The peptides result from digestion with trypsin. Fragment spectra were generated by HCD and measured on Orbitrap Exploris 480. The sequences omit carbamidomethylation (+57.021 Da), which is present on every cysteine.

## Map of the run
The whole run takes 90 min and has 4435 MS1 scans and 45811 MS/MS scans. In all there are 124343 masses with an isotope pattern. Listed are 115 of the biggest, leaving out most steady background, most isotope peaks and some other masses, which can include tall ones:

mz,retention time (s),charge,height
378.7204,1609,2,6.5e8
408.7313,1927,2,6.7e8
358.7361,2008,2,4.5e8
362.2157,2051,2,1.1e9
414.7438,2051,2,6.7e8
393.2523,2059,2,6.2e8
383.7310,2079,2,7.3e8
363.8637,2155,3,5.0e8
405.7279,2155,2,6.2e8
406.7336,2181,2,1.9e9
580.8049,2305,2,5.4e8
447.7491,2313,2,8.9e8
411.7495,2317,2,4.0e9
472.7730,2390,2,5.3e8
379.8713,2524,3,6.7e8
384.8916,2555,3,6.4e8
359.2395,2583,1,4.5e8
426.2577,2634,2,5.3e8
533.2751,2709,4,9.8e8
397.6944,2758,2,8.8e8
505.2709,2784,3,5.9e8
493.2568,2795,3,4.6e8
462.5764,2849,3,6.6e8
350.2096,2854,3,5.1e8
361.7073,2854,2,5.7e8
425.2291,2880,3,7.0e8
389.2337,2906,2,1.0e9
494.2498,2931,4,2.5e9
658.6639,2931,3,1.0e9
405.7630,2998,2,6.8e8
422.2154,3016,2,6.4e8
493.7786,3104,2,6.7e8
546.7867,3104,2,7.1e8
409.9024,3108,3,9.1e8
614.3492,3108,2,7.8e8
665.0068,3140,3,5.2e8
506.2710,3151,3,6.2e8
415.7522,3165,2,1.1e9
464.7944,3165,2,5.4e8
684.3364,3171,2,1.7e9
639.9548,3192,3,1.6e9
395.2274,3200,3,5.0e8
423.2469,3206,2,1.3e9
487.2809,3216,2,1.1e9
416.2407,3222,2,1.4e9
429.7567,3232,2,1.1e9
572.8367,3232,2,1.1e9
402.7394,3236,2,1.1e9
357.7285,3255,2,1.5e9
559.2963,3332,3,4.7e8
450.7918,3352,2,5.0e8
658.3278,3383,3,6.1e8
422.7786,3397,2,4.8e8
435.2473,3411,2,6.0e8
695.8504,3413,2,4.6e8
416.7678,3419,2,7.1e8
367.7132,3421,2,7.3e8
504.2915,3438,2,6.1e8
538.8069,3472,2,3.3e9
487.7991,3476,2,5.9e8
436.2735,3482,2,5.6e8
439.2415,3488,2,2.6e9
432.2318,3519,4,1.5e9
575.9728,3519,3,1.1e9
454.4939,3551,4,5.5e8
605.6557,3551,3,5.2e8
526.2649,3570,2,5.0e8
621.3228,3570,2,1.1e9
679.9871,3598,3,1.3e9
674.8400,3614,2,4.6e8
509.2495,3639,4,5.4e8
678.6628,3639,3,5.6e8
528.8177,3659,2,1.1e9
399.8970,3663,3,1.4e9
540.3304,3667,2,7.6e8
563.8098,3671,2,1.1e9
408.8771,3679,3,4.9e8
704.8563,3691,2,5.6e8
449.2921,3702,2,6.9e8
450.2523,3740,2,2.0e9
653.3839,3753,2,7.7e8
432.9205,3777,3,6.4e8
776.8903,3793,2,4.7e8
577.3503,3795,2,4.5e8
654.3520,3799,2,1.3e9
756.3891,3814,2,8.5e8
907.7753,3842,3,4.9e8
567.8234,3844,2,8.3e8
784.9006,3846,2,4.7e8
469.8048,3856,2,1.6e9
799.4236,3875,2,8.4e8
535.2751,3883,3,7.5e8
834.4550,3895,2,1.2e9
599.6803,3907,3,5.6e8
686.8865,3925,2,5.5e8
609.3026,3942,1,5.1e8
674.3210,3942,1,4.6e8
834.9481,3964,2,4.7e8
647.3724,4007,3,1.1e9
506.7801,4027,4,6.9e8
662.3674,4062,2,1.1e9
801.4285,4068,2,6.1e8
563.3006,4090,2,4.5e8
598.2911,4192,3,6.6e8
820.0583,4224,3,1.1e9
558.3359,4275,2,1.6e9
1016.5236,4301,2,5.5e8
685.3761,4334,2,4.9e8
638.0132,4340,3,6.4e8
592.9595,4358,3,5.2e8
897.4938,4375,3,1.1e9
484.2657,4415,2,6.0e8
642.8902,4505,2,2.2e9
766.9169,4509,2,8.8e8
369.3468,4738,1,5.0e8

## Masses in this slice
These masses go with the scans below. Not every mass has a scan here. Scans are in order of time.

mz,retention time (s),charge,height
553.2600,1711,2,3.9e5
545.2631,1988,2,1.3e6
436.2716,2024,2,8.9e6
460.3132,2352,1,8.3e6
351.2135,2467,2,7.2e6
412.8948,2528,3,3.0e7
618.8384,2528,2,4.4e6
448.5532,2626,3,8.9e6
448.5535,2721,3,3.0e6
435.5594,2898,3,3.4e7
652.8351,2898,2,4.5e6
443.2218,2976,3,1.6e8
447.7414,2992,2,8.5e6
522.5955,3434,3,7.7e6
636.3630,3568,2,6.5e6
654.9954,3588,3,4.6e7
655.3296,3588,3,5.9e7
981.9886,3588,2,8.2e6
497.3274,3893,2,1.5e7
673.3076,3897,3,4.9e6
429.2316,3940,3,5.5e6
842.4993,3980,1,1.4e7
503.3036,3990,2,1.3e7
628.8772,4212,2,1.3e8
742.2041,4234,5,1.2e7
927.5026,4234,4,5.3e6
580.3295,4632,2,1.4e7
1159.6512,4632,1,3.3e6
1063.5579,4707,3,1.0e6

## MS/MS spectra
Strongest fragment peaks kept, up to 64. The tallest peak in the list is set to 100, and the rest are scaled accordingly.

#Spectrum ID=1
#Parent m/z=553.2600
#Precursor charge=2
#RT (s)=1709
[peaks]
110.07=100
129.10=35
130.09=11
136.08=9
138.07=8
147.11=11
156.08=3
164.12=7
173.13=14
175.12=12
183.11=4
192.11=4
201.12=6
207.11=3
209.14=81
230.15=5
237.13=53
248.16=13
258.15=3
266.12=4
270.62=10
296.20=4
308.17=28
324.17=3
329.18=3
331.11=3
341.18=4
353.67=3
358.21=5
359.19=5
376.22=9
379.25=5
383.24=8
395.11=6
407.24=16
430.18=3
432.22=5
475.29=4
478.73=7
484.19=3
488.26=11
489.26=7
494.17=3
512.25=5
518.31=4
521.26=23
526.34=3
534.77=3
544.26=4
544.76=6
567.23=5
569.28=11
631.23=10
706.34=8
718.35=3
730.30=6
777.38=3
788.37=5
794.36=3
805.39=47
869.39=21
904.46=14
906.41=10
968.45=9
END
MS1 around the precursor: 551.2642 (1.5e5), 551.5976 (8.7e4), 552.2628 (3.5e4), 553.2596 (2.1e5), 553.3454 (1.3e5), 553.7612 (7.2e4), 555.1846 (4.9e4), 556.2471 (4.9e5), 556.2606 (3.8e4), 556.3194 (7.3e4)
Annotated peaks:
mz,ion
147.11,y1
248.16,y2
376.22,y3
475.29,y4
869.39,y7
968.45,y8
237.13,b2
324.17,b3
631.23,b5
730.30,b6
129.10,y1-H2O
130.09,y1-NH3
230.15,y2-H2O
358.21,y3-H2O
359.19,y3-NH3
718.35,y6-CH4SO
805.39,y7-CH4SO
904.46,y8-CH4SO
567.23,b5-CH4SO
794.36,b7-CH4SO
209.14,a2
521.26,prec-CH4SO++
544.26,prec-H2O++
329.18,int VQT
395.11,int SCM[Oxidation]
494.17,int VSCM[Oxidation]
110.07,H immonium
Likeliest peptide: HVSCM[Oxidation]VQTK (confidence 99%)

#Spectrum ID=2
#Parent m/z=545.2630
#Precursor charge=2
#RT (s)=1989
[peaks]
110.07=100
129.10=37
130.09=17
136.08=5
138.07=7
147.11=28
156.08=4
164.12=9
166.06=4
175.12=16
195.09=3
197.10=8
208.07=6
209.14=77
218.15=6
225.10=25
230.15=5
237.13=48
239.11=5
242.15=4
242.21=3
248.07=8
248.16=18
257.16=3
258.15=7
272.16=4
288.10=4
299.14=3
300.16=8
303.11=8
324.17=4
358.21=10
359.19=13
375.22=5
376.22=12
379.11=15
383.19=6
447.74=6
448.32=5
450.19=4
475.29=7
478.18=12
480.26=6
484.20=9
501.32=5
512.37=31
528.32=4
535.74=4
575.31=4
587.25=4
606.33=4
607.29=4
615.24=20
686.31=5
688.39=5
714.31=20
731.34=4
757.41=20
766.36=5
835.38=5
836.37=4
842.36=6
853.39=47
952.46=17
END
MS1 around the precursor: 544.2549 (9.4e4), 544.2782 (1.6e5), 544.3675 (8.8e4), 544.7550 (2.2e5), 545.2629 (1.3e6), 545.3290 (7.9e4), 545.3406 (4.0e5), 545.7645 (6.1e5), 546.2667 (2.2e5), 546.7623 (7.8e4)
Compared with scan 1, this peptide measures about 15.99 Da lighter. The peaks in common include that scan's b2, b3, y1, y2, y3 and y4. Shifted by that mass: scan 1's b5 to 615.24, b6 to 714.31, y7 to 853.39, y8 to 952.46.
Annotated peaks:
mz,ion
147.11,y1
248.16,y2
376.22,y3
475.29,y4
606.33,y5
766.36,y6
853.39,y7
952.46,y8
237.13,b2
324.17,b3
484.20,b4
615.24,b5
714.31,b6
842.36,b7
129.10,y1-H2O
130.09,y1-NH3
230.15,y2-H2O
358.21,y3-H2O
359.19,y3-NH3
835.38,y7-H2O
836.37,y7-NH3
209.14,a2
587.25,a5
686.31,a6
248.07,int SC
379.11,int SCM
478.18,int VSCM
110.07,H immonium
Likeliest peptide: HVSCMVQTK (confidence 99%)

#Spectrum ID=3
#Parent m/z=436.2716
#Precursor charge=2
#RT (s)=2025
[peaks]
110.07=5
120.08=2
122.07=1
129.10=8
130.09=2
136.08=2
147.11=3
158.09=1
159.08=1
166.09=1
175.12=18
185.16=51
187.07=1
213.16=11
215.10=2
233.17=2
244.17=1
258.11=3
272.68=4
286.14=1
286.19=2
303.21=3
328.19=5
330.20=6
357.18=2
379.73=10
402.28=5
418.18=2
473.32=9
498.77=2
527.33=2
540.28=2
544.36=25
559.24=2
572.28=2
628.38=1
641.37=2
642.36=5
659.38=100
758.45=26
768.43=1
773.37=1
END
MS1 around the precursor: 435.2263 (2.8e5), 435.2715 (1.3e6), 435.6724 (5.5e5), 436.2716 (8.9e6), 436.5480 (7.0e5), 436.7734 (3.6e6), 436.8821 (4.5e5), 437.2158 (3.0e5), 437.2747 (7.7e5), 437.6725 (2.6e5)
Annotated peaks:
mz,ion
175.12,y1
303.21,y2
402.28,y3
473.32,y4
544.36,y5
272.68,y5++
659.38,y6
330.20,y6++
758.45,y7
379.73,y7++
213.16,b2
328.19,b3
158.09,y1-NH3
286.19,y2-NH3
527.33,y5-NH3
641.37,y6-H2O
642.36,y6-NH3
185.16,a2
159.08,int DA-CO
187.07,int DA
215.10,int VD
258.11,int DAA
286.14,int VDA
357.18,int VDAA
Likeliest peptide: IVDAAVKR (confidence 99%)

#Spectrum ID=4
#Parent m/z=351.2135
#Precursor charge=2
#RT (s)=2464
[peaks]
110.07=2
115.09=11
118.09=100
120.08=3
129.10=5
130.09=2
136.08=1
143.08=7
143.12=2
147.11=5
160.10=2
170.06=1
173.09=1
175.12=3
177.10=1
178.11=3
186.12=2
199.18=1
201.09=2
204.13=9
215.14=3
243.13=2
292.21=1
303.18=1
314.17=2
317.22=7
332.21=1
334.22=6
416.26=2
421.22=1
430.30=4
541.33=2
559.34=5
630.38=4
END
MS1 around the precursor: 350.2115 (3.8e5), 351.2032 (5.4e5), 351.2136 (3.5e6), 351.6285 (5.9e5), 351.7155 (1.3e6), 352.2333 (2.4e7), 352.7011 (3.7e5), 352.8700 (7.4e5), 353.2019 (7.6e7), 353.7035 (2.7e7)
Annotated peaks:
mz,ion
147.11,y1
204.13,y2
317.22,y3
430.30,y4
559.34,y5
630.38,y6
143.08,b2
129.10,y1-H2O
130.09,y1-NH3
186.12,y2-H2O
541.33,y5-H2O
115.09,a2
314.17,int AEI
Likeliest peptide: AAEILGK (confidence 50%); or AAEIIGK (confidence 50%)

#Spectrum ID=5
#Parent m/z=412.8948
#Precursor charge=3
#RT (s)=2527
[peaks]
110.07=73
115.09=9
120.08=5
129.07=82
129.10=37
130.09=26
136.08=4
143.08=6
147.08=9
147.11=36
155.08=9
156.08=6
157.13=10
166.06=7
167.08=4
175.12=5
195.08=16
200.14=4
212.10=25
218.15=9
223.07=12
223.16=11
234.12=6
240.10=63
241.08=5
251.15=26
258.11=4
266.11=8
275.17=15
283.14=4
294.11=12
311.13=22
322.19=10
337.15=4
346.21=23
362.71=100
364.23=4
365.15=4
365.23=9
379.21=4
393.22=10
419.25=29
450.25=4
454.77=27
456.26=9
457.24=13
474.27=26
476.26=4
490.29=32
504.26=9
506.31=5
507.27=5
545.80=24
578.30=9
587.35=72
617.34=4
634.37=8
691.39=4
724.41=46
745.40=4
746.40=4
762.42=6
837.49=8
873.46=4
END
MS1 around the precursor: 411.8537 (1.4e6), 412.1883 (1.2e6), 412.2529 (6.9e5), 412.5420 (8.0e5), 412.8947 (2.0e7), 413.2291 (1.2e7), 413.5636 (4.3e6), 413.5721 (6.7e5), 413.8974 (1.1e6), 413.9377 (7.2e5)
Annotated peaks:
mz,ion
147.11,y1
218.15,y2
275.17,y3
346.21,y4
474.27,y5
587.35,y6
724.41,y7
362.71,y7++
837.49,y8
419.25,y8++
454.77,y9++
490.29,y10++
258.11,b2
129.10,y1-H2O
130.09,y1-NH3
200.14,y2-H2O
457.24,y5-NH3
545.80,y11-NH3++
240.10,b2-H2O
241.08,b2-NH3
311.13,b3-H2O
745.40,b7-H2O
873.46,b8-H2O
115.09,int AA-CO
129.07,int AG
143.08,int AA
223.16,int LH-CO
251.15,int LH
322.19,int ALH
364.23,int LHL
379.21,int HLQ
393.22,int AALH
450.25,int HLQA
110.07,H immonium
Likeliest peptide: EQAALHLQAGAK (confidence 99%)

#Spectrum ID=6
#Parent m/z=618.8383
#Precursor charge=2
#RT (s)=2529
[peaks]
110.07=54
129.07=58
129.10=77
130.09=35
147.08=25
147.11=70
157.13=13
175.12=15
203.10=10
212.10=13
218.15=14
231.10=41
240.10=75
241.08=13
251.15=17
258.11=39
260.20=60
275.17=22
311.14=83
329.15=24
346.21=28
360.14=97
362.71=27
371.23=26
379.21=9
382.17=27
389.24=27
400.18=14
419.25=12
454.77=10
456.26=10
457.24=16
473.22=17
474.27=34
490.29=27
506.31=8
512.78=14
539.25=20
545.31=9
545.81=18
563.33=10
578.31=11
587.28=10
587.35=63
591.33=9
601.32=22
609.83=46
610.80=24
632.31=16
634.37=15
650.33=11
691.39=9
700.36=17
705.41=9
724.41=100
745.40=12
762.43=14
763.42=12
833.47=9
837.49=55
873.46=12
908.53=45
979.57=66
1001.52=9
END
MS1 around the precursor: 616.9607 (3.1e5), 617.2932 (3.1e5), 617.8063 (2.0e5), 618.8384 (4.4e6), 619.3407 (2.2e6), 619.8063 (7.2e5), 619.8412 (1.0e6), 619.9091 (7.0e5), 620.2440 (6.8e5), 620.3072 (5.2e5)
The same neutral mass as scan 5, at another charge and at about the same time. The peaks in common include scan 5's y5, y6, y7, y7++, y8, y8++, y9++ and y10++.
Annotated peaks:
mz,ion
147.11,y1
218.15,y2
275.17,y3
346.21,y4
474.27,y5
587.35,y6
724.41,y7
362.71,y7++
837.49,y8
419.25,y8++
908.53,y9
454.77,y9++
979.57,y10
490.29,y10++
258.11,b2
329.15,b3
400.18,b4
650.33,b6
129.10,y1-H2O
130.09,y1-NH3
457.24,y5-NH3
545.81,y11-NH3++
240.10,b2-H2O
241.08,b2-NH3
311.14,b3-H2O
382.17,b4-H2O
632.31,b6-H2O
745.40,b7-H2O
873.46,b8-H2O
1001.52,b10-H2O
609.83,prec-H2O++
129.07,int AG
251.15,int LH
379.21,int HLQ
110.07,H immonium
Likeliest peptide: EQAALHLQAGAK (confidence 99%)

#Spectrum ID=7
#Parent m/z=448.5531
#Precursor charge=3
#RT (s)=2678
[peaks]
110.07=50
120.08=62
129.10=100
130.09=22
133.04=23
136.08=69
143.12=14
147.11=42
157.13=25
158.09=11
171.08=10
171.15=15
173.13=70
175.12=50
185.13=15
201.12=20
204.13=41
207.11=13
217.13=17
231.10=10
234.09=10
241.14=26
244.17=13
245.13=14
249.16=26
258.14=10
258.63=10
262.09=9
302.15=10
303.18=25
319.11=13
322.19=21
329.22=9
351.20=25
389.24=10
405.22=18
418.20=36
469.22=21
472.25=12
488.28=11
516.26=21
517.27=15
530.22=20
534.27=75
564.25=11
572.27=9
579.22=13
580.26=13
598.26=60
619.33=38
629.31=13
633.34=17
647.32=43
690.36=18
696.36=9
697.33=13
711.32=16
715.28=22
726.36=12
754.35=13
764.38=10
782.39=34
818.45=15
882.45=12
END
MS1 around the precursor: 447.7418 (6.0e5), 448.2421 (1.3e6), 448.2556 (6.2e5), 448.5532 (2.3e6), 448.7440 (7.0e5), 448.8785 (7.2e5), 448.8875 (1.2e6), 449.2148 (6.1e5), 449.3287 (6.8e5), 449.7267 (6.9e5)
Annotated peaks:
mz,ion
175.12,y1
322.19,y2
469.22,y3
598.26,y4
697.33,y5
754.35,y6
329.22,b3
245.13,b4++
647.32,b6
158.09,y1-NH3
405.22,y3-CH4SO
534.27,y4-CH4SO
580.26,y4-H2O
633.34,y5-CH4SO
690.36,y6-CH4SO
629.31,b6-H2O
258.14,int TGV
319.11,int CTG
120.08,F immonium
133.04,C(cam) immonium
Likeliest peptide: KTVCTGVEM[Oxidation]FR (confidence 99%)

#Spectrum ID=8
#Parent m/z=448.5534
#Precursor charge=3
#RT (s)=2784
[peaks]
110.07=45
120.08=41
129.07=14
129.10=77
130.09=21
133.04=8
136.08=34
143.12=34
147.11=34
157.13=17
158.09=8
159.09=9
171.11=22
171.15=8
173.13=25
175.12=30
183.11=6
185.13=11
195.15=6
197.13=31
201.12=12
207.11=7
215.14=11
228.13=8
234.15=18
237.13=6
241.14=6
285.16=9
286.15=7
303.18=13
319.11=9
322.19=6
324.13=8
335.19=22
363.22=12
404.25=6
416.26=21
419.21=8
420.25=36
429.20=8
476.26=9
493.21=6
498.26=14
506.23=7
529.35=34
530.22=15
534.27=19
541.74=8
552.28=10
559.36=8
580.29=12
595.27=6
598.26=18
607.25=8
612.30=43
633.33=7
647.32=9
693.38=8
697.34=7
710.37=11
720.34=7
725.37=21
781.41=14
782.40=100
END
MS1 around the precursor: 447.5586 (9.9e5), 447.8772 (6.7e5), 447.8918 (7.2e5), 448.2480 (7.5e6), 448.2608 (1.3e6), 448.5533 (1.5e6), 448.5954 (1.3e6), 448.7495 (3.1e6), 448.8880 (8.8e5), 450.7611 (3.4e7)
The same precursor as scan 7, but 2 min later. Recurring here: scan 7's b6, y1, y2, y4 and y5.
Annotated peaks:
mz,ion
175.12,y1
322.19,y2
598.26,y4
697.34,y5
647.32,b6
158.09,y1-NH3
534.27,y4-CH4SO
419.21,y7-H2O++
120.08,F immonium
133.04,C(cam) immonium
Likeliest peptide: KTVCTGVEM[Oxidation]FR (confidence 90%)

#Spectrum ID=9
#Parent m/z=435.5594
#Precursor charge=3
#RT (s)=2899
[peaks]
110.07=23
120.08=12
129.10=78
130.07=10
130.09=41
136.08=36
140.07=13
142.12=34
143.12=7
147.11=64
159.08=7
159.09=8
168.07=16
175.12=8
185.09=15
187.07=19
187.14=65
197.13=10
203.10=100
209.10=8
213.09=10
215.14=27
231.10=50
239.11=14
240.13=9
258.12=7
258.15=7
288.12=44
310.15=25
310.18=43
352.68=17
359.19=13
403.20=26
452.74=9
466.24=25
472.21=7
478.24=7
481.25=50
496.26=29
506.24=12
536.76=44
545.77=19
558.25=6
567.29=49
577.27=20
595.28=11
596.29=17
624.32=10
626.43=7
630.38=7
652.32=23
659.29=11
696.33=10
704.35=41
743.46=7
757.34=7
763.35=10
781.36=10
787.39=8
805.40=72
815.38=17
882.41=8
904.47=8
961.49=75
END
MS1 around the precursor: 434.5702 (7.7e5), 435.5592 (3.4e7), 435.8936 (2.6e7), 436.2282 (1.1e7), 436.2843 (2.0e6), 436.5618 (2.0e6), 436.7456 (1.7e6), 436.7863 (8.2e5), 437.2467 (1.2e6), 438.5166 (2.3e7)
Annotated peaks:
mz,ion
147.11,y1
310.18,y2
496.26,y3
567.29,y4
704.35,y5
352.68,y5++
805.40,y6
403.20,y6++
904.47,y7
452.74,y7++
961.49,y8
481.25,y8++
545.77,y9++
596.29,y10++
215.14,b2
129.10,y1-H2O
130.09,y1-NH3
478.24,y3-H2O
787.39,y6-H2O
536.76,y9-H2O++
197.13,b2-H2O
187.14,a2
159.08,int EG-CO
187.07,int EG
203.10,int TE-CO
209.10,int HA
213.09,int TE-H2O
231.10,int TE
239.11,int TH
240.13,int GVT-H2O
258.12,int AW
258.15,int GVT
288.12,int TEG
310.15,int THA
558.25,int HAWY
110.07,H immonium
136.08,Y immonium
159.09,W immonium
Likeliest peptide: ITEGVTHAWYK (confidence 99%)

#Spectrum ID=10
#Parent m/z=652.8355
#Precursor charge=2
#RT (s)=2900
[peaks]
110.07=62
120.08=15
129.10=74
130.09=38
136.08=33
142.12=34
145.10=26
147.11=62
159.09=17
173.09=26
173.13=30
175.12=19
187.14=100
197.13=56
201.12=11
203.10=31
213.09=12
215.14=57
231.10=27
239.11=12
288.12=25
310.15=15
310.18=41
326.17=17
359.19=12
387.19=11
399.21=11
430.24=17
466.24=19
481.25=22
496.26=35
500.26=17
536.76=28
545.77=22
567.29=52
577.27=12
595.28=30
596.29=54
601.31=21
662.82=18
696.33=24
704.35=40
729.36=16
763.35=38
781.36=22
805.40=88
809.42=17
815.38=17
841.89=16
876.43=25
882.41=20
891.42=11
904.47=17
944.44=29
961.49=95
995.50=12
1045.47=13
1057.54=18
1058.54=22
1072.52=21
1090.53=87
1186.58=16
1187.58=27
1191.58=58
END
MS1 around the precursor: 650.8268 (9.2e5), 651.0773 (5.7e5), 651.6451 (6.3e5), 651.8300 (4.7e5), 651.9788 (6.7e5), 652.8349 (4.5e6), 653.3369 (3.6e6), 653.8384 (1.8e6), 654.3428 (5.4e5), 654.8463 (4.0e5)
Same neutral mass as scan 9, in a different charge state and at about the same time. Recurring here: scan 9's y4, y5, y6, y7, y8, y8++, y9++ and y10++.
Annotated peaks:
mz,ion
147.11,y1
310.18,y2
496.26,y3
567.29,y4
704.35,y5
805.40,y6
904.47,y7
961.49,y8
481.25,y8++
1090.53,y9
545.77,y9++
1191.58,y10
596.29,y10++
215.14,b2
809.42,b8
995.50,b9
129.10,y1-H2O
130.09,y1-NH3
1072.52,y9-H2O
536.76,y9-H2O++
197.13,b2-H2O
326.17,b3-H2O
187.14,a2
173.13,int VT-CO
201.12,int VT
203.10,int TE-CO
213.09,int TE-H2O
231.10,int TE
239.11,int TH
288.12,int TEG
310.15,int THA
387.19,int TEGV
110.07,H immonium
136.08,Y immonium
159.09,W immonium
Likeliest peptide: ITEGVTHAWYK (confidence 99%)

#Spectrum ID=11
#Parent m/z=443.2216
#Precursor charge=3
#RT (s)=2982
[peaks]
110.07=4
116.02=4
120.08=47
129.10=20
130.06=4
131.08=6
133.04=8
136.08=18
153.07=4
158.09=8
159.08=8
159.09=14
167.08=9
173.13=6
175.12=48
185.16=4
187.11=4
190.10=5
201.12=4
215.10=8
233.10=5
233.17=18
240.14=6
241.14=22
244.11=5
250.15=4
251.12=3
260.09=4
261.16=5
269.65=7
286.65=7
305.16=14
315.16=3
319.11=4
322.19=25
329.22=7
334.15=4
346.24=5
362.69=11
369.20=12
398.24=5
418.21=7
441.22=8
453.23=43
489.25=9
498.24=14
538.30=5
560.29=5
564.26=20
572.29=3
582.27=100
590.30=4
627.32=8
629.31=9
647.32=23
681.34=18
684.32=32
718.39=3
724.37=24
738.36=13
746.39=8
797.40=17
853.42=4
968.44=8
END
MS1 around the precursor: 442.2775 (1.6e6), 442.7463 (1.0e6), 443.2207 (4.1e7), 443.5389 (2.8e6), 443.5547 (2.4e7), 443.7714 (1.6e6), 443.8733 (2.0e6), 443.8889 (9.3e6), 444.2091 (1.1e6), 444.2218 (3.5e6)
Relative to scan 7, the neutral mass is about 15.99 Da lighter. Recurring here: that scan's b3, b6, y1 and y2. Moved by the same mass: scan 7's y3 to 453.23, y4 to 582.27, y5 to 681.34, y6 to 738.36.
Annotated peaks:
mz,ion
175.12,y1
322.19,y2
453.23,y3
582.27,y4
681.34,y5
738.36,y6
329.22,b3
489.25,b4
590.30,b5
647.32,b6
746.39,b7
158.09,y1-NH3
305.16,y2-NH3
564.26,y4-H2O
572.29,b5-H2O
286.65,b5-H2O++
629.31,b6-H2O
315.16,b6-H2O++
718.39,a7
131.08,int TG-CO
159.08,int TG
173.13,int TV-CO
201.12,int TV
319.11,int CTG
120.08,F immonium
133.04,C(cam) immonium
Likeliest peptide: KTVCTGVEMFR (confidence 99%)

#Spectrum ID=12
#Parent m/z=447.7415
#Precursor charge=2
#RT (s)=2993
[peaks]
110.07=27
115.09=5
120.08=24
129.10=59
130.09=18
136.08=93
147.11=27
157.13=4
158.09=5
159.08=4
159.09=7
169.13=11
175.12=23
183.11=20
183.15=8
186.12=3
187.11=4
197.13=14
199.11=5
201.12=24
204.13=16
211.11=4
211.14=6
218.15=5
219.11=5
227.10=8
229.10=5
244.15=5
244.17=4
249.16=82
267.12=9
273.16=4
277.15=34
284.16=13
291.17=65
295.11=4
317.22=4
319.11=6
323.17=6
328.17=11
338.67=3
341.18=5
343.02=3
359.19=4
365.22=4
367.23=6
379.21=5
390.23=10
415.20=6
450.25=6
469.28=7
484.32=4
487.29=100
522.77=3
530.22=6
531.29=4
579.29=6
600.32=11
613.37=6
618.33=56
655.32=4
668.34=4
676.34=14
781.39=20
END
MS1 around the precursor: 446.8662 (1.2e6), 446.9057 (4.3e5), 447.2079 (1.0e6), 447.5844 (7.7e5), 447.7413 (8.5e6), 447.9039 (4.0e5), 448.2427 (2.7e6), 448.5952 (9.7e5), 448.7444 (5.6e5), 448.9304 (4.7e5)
Annotated peaks:
mz,ion
147.11,y1
204.13,y2
291.17,y3
390.23,y4
487.29,y5
244.15,y5++
618.33,y6
781.39,y7
277.15,b2
129.10,y1-H2O
130.09,y1-NH3
186.12,y2-H2O
187.11,y2-NH3
273.16,y3-H2O
469.28,y5-H2O
600.32,y6-H2O
249.16,a2
169.13,int PV-CO
197.13,int PV
229.10,int MP
267.12,int YM-CO
284.16,int PVS
295.11,int YM
328.17,int MPV
341.18,int PVSG
415.20,int MPVS
136.08,Y immonium
Likeliest peptide: IYMPVSGK (confidence 99%)

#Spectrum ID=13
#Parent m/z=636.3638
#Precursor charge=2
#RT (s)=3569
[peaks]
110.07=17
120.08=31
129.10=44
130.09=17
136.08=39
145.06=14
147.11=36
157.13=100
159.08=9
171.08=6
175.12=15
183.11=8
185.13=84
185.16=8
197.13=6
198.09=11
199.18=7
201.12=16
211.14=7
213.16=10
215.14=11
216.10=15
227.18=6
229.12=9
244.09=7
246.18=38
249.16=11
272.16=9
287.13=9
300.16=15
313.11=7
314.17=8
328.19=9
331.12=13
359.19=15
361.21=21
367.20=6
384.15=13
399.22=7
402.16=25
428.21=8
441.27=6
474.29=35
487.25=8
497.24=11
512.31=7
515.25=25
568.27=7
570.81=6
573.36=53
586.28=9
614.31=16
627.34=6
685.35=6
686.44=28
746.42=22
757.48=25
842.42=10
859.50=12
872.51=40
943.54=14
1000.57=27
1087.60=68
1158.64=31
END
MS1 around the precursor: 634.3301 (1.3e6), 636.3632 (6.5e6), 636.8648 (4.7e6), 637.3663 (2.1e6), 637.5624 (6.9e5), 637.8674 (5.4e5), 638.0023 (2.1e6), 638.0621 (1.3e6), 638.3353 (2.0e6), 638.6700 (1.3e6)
Annotated peaks:
mz,ion
147.11,y1
246.18,y2
361.21,y3
474.29,y4
573.36,y5
686.44,y6
757.48,y7
872.51,y8
943.54,y9
1000.57,y10
1087.60,y11
1158.64,y12
185.13,b2
272.16,b3
515.25,b6
586.28,b7
129.10,y1-H2O
130.09,y1-NH3
570.81,y12-H2O++
497.24,b6-H2O
568.27,b7-H2O
157.13,a2
487.25,a6
145.06,int SG
159.08,int AS
185.16,int IV-CO
198.09,int ASG-H2O
201.12,int LD-CO
213.16,int IV
216.10,int ASG
229.12,int LD
244.09,int GAD
287.13,int ASGA
300.16,int DAI
328.19,int VLD
331.12,int SGAD
399.22,int DAIV
441.27,int IVLD
Likeliest peptide: IASGADAIVLDVK (confidence 99%)

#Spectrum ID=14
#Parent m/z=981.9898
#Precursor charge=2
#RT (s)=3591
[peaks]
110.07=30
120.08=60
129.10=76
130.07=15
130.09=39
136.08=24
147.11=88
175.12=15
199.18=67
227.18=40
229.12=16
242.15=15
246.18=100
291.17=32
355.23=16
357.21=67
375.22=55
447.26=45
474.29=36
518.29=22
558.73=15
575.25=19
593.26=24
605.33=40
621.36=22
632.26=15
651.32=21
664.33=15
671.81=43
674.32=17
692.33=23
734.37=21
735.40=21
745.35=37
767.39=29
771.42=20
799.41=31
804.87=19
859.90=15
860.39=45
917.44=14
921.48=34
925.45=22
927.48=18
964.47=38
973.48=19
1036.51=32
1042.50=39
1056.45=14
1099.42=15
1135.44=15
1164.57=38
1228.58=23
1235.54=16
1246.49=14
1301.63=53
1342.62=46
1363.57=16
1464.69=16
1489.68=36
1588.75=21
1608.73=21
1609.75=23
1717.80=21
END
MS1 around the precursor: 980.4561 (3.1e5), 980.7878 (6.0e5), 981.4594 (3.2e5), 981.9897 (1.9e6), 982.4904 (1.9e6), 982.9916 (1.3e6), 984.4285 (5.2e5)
Annotated peaks:
mz,ion
147.11,y1
246.18,y2
375.22,y3
474.29,y4
621.36,y5
735.40,y6
921.48,y7
1036.51,y8
1164.57,y9
1301.63,y10
651.32,y10++
1464.69,y11
804.87,y13++
925.45,y15++
227.18,b2
355.23,b3
799.41,b7
1042.50,b9
1228.58,b10
1342.62,b11
671.81,b11++
1489.68,b12
745.35,b12++
1588.75,b13
1717.80,b14
129.10,y1-H2O
130.09,y1-NH3
357.21,y3-H2O
859.90,y14-H2O++
860.39,y14-NH3++
199.18,a2
771.42,a7
973.48,prec-NH3++
229.12,int VE
242.15,int LQ
110.07,H immonium
120.08,F immonium
136.08,Y immonium
Likeliest peptide: ILQGSYHQDWNFVEVK (confidence 99%)

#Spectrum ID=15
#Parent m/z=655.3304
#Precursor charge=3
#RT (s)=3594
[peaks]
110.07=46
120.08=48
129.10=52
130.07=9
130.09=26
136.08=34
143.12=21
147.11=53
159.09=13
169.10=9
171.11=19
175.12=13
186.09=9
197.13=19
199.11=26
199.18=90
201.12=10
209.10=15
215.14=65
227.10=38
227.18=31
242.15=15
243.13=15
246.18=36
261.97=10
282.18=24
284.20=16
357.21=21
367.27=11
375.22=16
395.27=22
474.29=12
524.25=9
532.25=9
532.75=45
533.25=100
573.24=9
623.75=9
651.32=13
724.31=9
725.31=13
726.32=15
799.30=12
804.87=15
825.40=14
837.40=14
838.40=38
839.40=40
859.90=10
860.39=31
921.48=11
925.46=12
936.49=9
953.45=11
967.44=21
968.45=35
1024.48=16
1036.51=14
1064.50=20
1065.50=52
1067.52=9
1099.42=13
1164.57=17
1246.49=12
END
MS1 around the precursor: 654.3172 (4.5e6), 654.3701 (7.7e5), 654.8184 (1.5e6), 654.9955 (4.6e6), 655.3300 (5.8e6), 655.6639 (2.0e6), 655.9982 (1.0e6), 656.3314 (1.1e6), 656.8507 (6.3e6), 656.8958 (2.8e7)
Annotated peaks:
mz,ion
147.11,y1
246.18,y2
375.22,y3
474.29,y4
921.48,y7
1036.51,y8
1164.57,y9
651.32,y10++
804.87,y13++
227.18,b2
129.10,y1-H2O
130.09,y1-NH3
357.21,y3-H2O
859.90,y14-H2O++
860.39,y14-NH3++
1024.48,b9-H2O
199.18,a2
110.07,H immonium
120.08,F immonium
136.08,Y immonium
159.09,W immonium
Likeliest peptide: ILQGSYHQDWNFVEVK isolated at M+1 (confidence 99%)

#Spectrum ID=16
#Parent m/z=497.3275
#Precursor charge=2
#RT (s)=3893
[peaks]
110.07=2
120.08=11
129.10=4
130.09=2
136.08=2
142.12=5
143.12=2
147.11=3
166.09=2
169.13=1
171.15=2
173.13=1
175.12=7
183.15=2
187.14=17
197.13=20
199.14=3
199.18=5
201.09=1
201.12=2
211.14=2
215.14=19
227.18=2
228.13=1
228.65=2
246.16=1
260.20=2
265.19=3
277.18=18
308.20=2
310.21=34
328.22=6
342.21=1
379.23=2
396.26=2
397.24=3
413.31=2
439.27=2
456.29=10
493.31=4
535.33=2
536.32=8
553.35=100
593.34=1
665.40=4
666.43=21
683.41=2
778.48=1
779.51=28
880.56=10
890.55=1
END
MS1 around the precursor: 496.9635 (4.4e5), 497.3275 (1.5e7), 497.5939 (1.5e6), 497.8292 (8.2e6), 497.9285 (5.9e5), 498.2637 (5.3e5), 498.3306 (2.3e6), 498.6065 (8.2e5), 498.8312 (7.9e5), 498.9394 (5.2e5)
Annotated peaks:
mz,ion
175.12,y1
246.16,y2
456.29,y4
228.65,y4++
553.35,y5
277.18,y5++
666.43,y6
779.51,y7
880.56,y8
215.14,b2
328.22,b3
439.27,y4-NH3
536.32,y5-NH3
197.13,b2-H2O
310.21,b3-H2O
187.14,a2
183.15,int LP-CO
199.18,int LL-CO
211.14,int LP
227.18,int LL
308.20,int LPP
379.23,int PPIA
Likeliest peptide: ITLLPPIAR (confidence 99%)

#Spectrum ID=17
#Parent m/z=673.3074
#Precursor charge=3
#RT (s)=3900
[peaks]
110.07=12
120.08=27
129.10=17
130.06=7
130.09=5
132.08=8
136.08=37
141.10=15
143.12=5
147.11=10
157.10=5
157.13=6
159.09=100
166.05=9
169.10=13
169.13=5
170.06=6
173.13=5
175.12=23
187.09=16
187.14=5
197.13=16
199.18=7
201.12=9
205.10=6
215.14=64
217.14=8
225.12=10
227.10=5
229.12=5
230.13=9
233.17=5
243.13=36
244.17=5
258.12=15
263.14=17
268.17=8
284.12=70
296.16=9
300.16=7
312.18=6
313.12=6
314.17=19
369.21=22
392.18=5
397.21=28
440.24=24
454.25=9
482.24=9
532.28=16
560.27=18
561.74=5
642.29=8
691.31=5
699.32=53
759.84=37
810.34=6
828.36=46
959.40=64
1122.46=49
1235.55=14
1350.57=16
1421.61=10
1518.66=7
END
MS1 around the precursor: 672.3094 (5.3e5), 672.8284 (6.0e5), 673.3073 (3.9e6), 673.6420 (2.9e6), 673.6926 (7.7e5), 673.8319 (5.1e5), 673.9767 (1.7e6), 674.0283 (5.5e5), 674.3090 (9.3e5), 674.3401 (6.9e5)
Annotated peaks:
mz,ion
175.12,y1
312.18,y2
440.24,y3
642.29,y5
699.32,y6
828.36,y7
959.40,y8
1122.46,y9
561.74,y9++
1235.55,y10
1350.57,y11
1421.61,y12
1518.66,y13
759.84,y13++
243.13,b2
314.17,b3
810.34,y7-H2O
225.12,b2-H2O
296.16,b3-H2O
482.24,b4-H2O
215.14,a2
141.10,int PA-CO
169.10,int PA
201.12,int DL-CO
229.12,int DL
230.13,int AW-CO
258.12,int AW
284.12,int PAD
300.16,int ADL
392.18,int DLY
397.21,int PADL
560.27,int PADLY
691.31,int PADLYM
110.07,H immonium
136.08,Y immonium
159.09,W immonium
Likeliest peptide: ELAWPADLYMEGSDQHR (confidence 99%)

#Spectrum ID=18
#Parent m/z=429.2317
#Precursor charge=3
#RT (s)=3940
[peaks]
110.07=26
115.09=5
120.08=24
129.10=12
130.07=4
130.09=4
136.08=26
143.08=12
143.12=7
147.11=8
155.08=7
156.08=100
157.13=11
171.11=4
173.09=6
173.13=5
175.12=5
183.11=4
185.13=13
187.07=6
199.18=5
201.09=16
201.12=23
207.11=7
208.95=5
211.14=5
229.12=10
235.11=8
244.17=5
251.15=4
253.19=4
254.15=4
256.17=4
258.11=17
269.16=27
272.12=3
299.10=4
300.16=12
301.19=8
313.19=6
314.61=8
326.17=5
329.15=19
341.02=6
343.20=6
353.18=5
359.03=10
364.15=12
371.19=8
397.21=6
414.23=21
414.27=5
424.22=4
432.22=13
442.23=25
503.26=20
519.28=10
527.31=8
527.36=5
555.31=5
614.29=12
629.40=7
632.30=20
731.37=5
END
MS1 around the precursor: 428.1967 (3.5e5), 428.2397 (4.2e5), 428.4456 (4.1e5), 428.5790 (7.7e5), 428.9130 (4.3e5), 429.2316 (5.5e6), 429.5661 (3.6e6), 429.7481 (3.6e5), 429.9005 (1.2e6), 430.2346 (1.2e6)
Annotated peaks:
mz,ion
156.08,y1
269.16,y2
432.22,y3
503.26,y4
632.30,y5
731.37,y6
185.13,b2
256.17,b3
442.23,b5
555.31,b6
251.15,y2-H2O
614.29,y5-H2O
424.22,b5-H2O
157.13,a2
414.23,a5
115.09,int AA-CO
143.08,int AA
143.12,int GI-CO
171.11,int GI
173.09,int AE-CO
187.07,int EG
201.09,int AE
201.12,int VE-CO
207.11,int AY-CO
229.12,int VE
235.11,int AY
258.11,int AEG
272.12,int AAE
300.16,int EGI
329.15,int AAEG
364.15,int EAY
371.19,int AEGI
110.07,H immonium
136.08,Y immonium
Likeliest peptide: IAAEGIVEAYIH (confidence 70%); or IAAEGLVEAYIH (confidence 30%)

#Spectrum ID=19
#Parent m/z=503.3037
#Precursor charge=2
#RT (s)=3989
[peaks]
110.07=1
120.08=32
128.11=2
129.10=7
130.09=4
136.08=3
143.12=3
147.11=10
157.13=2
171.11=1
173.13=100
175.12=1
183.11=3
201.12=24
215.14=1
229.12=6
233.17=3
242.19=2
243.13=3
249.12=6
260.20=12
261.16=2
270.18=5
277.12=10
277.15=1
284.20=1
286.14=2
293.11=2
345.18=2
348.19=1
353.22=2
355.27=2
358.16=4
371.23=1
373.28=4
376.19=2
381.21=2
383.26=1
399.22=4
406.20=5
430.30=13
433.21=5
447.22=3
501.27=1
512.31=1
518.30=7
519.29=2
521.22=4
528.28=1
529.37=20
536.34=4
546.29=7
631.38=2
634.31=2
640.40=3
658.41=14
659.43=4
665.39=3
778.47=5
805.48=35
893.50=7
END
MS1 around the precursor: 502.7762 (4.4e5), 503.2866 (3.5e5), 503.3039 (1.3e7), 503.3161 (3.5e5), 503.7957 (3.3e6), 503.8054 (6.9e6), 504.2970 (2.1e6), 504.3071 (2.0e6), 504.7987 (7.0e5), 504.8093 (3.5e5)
Annotated peaks:
mz,ion
147.11,y1
260.20,y2
373.28,y3
430.30,y4
529.37,y5
658.41,y6
805.48,y7
201.12,b2
348.19,b3
129.10,y1-H2O
130.09,y1-NH3
242.19,y2-H2O
355.27,y3-H2O
640.40,y6-H2O
183.11,b2-H2O
173.13,a2
143.12,int GL-CO
171.11,int GL
229.12,int EV
233.17,int LF-CO
249.12,int FE-CO
261.16,int LF
270.18,int VGL
277.12,int FE
284.20,int GLI
286.14,int EVG
376.19,int FEV
383.26,int VGLI
399.22,int EVGL
433.21,int FEVG
120.08,F immonium
Likeliest peptide: SLFEVGLIK (confidence 99%)

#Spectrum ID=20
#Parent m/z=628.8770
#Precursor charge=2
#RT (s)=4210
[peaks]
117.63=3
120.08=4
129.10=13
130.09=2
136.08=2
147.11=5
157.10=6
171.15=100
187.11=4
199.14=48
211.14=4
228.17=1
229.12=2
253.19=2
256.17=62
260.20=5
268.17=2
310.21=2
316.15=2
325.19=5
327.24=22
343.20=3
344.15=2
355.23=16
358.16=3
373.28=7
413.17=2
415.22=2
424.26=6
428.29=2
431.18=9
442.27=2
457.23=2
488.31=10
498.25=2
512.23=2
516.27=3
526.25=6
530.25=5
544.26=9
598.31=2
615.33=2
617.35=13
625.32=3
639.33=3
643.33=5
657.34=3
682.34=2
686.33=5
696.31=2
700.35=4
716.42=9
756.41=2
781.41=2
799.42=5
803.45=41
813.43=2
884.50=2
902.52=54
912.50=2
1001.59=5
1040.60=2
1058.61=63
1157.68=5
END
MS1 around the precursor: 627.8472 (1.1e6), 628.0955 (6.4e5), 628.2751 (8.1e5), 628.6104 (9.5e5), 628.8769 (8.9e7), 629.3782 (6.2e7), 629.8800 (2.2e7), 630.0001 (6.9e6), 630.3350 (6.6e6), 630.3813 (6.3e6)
Annotated peaks:
mz,ion
147.11,y1
260.20,y2
373.28,y3
488.31,y4
617.35,y5
716.42,y6
803.45,y7
902.52,y8
1001.59,y9
1058.61,y10
1157.68,y11
199.14,b2
256.17,b3
355.23,b4
129.10,y1-H2O
130.09,y1-NH3
884.50,y8-H2O
1040.60,y10-H2O
171.15,a2
228.17,a3
327.24,a4
157.10,int VG
187.11,int VS
229.12,int VE
316.15,int SVE
343.20,int GVVS
344.15,int VED
358.16,int EDL
415.22,int VSVE
431.18,int SVED
457.23,int VEDL
Likeliest peptide: VVGVVSVEDLLK (confidence 99%)

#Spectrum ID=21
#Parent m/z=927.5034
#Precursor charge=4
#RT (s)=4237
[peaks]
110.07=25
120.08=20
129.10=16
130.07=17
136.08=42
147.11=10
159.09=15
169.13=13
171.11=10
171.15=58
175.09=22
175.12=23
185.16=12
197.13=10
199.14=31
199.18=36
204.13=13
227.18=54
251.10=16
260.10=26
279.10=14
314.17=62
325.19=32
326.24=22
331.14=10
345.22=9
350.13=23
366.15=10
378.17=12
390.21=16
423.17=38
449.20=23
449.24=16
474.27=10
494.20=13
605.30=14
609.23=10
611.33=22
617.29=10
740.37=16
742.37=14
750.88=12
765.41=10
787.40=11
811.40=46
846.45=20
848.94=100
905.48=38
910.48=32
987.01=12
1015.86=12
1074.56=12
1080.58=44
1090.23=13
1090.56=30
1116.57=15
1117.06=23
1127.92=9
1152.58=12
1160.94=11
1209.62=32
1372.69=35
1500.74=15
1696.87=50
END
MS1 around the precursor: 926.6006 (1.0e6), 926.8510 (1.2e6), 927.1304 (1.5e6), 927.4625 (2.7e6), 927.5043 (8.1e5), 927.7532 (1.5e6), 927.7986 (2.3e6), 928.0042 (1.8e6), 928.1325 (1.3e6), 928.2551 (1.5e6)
Annotated peaks:
mz,ion
147.11,y1
204.13,y2
390.21,y3
605.30,y5
846.45,y7
1074.56,y9
1090.23,y29+++
1127.92,y30+++
1160.94,y31+++
227.18,b2
326.24,b3
129.10,y1-H2O
199.18,a2
110.07,H immonium
120.08,F immonium
136.08,Y immonium
159.09,W immonium
1090.56,y29+++ isotope
Likeliest peptide: ILVISHGYFGDRFIPLAQAHGIQVEVLQSQWGK (confidence 90%)

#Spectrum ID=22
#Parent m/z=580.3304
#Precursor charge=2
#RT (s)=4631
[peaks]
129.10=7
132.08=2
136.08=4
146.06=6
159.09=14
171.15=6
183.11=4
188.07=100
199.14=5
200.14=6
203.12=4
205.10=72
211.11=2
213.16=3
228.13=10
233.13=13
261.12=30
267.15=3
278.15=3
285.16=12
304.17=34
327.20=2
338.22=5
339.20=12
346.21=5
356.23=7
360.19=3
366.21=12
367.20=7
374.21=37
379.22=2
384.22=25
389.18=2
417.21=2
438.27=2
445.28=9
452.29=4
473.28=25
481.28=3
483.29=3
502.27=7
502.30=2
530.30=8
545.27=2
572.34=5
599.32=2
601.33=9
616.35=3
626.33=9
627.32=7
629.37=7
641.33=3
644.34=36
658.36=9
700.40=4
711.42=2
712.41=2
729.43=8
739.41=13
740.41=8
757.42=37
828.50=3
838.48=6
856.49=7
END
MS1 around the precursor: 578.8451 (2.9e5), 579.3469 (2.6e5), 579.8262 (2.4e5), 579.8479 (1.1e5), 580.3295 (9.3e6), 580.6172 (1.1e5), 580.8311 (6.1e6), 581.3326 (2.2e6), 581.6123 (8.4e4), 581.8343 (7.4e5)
Annotated peaks:
mz,ion
205.10,y1
304.17,y2
228.13,b2
285.16,b3
384.22,b4
481.28,b5
644.34,b6
757.42,b7
856.49,b8
211.11,b2-NH3
267.15,b3-H2O
366.21,b4-H2O
367.20,b4-NH3
626.33,b6-H2O
627.32,b6-NH3
739.41,b7-H2O
838.48,b8-H2O
200.14,a2
356.23,a4
616.35,a6
729.43,a7
828.50,a8
171.15,int VV-CO
199.14,int VV
213.16,int IV
233.13,int PY-CO
261.12,int PY
360.19,int VPY
374.21,int PYI
417.21,int GVPY
473.28,int VPYI
572.34,int PYIVV
136.08,Y immonium
159.09,W immonium
Likeliest peptide: QVGVPYIVVW (confidence 99%)

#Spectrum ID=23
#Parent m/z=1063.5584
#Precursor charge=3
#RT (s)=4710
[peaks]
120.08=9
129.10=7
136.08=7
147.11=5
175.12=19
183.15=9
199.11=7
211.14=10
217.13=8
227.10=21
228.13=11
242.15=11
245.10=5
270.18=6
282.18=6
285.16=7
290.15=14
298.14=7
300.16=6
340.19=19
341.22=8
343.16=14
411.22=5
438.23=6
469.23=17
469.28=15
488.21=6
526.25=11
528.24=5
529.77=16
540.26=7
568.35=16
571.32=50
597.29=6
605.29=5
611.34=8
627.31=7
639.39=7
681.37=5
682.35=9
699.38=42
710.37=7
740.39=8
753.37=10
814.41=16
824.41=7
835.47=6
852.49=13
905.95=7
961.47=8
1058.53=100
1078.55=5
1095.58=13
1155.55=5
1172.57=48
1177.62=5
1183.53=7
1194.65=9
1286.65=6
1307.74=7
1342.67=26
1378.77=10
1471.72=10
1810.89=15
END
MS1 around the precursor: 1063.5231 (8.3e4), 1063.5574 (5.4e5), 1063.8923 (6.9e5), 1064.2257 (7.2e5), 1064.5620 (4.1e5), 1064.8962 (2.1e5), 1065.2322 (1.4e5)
Annotated peaks:
mz,ion
175.12,y1
290.15,y2
571.32,y5
699.38,y6
814.41,y7
961.47,y8
1058.53,y9
529.77,y9++
1172.57,y10
1342.67,y12
1471.72,y13
1810.89,y16
905.95,y16++
270.18,b3
469.28,b5
568.35,b6
639.39,b7
852.49,b9
1095.58,b11
1194.65,b12
1307.74,b13
1378.77,b14
681.37,y6-H2O
682.35,y6-NH3
1155.55,y10-NH3
835.47,b9-NH3
1078.55,b11-NH3
1177.62,b12-NH3
129.10,a2
199.11,int PE-CO
227.10,int PE
228.13,int LN
242.15,int LQ
282.18,int IAP
285.16,int VAN
298.14,int APE
300.16,int LEG
340.19,int PEL
341.22,int VLQ
343.16,int VNE
411.22,int IAPE
469.23,int PELE
488.21,int PFDQ
526.25,int PELEG
120.08,F immonium
Likeliest peptide: GVLQAVANVNEVIAPELEGLNPFDQPAIDR (confidence 98%)

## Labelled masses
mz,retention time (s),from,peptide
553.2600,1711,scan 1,HVSCM[Oxidation]VQTK
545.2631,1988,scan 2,HVSCMVQTK
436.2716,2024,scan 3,IVDAAVKR
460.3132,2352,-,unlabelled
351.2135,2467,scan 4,AAEILGK (I or L uncertain)
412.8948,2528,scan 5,EQAALHLQAGAK
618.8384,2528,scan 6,EQAALHLQAGAK
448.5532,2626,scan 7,KTVCTGVEM[Oxidation]FR
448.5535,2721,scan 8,KTVCTGVEM[Oxidation]FR
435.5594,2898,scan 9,ITEGVTHAWYK
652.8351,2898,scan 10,ITEGVTHAWYK
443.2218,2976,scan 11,KTVCTGVEMFR
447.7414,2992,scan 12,IYMPVSGK
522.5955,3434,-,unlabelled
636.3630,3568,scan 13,IASGADAIVLDVK
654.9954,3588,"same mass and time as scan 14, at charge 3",ILQGSYHQDWNFVEVK
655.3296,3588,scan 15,ILQGSYHQDWNFVEVK isolated at M+1
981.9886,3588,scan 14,ILQGSYHQDWNFVEVK
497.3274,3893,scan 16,ITLLPPIAR
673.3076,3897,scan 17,ELAWPADLYMEGSDQHR
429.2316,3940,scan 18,IAAEGIVEAYIH (I or L uncertain)
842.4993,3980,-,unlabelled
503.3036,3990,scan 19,SLFEVGLIK
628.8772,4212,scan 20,VVGVVSVEDLLK
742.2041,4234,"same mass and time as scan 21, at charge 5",ILVISHGYFGDRFIPLAQAHGIQVEVLQSQWGK
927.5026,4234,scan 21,ILVISHGYFGDRFIPLAQAHGIQVEVLQSQWGK
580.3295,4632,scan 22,QVGVPYIVVW
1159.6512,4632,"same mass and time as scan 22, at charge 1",QVGVPYIVVW
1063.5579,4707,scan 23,GVLQAVANVNEVIAPELEGLNPFDQPAIDR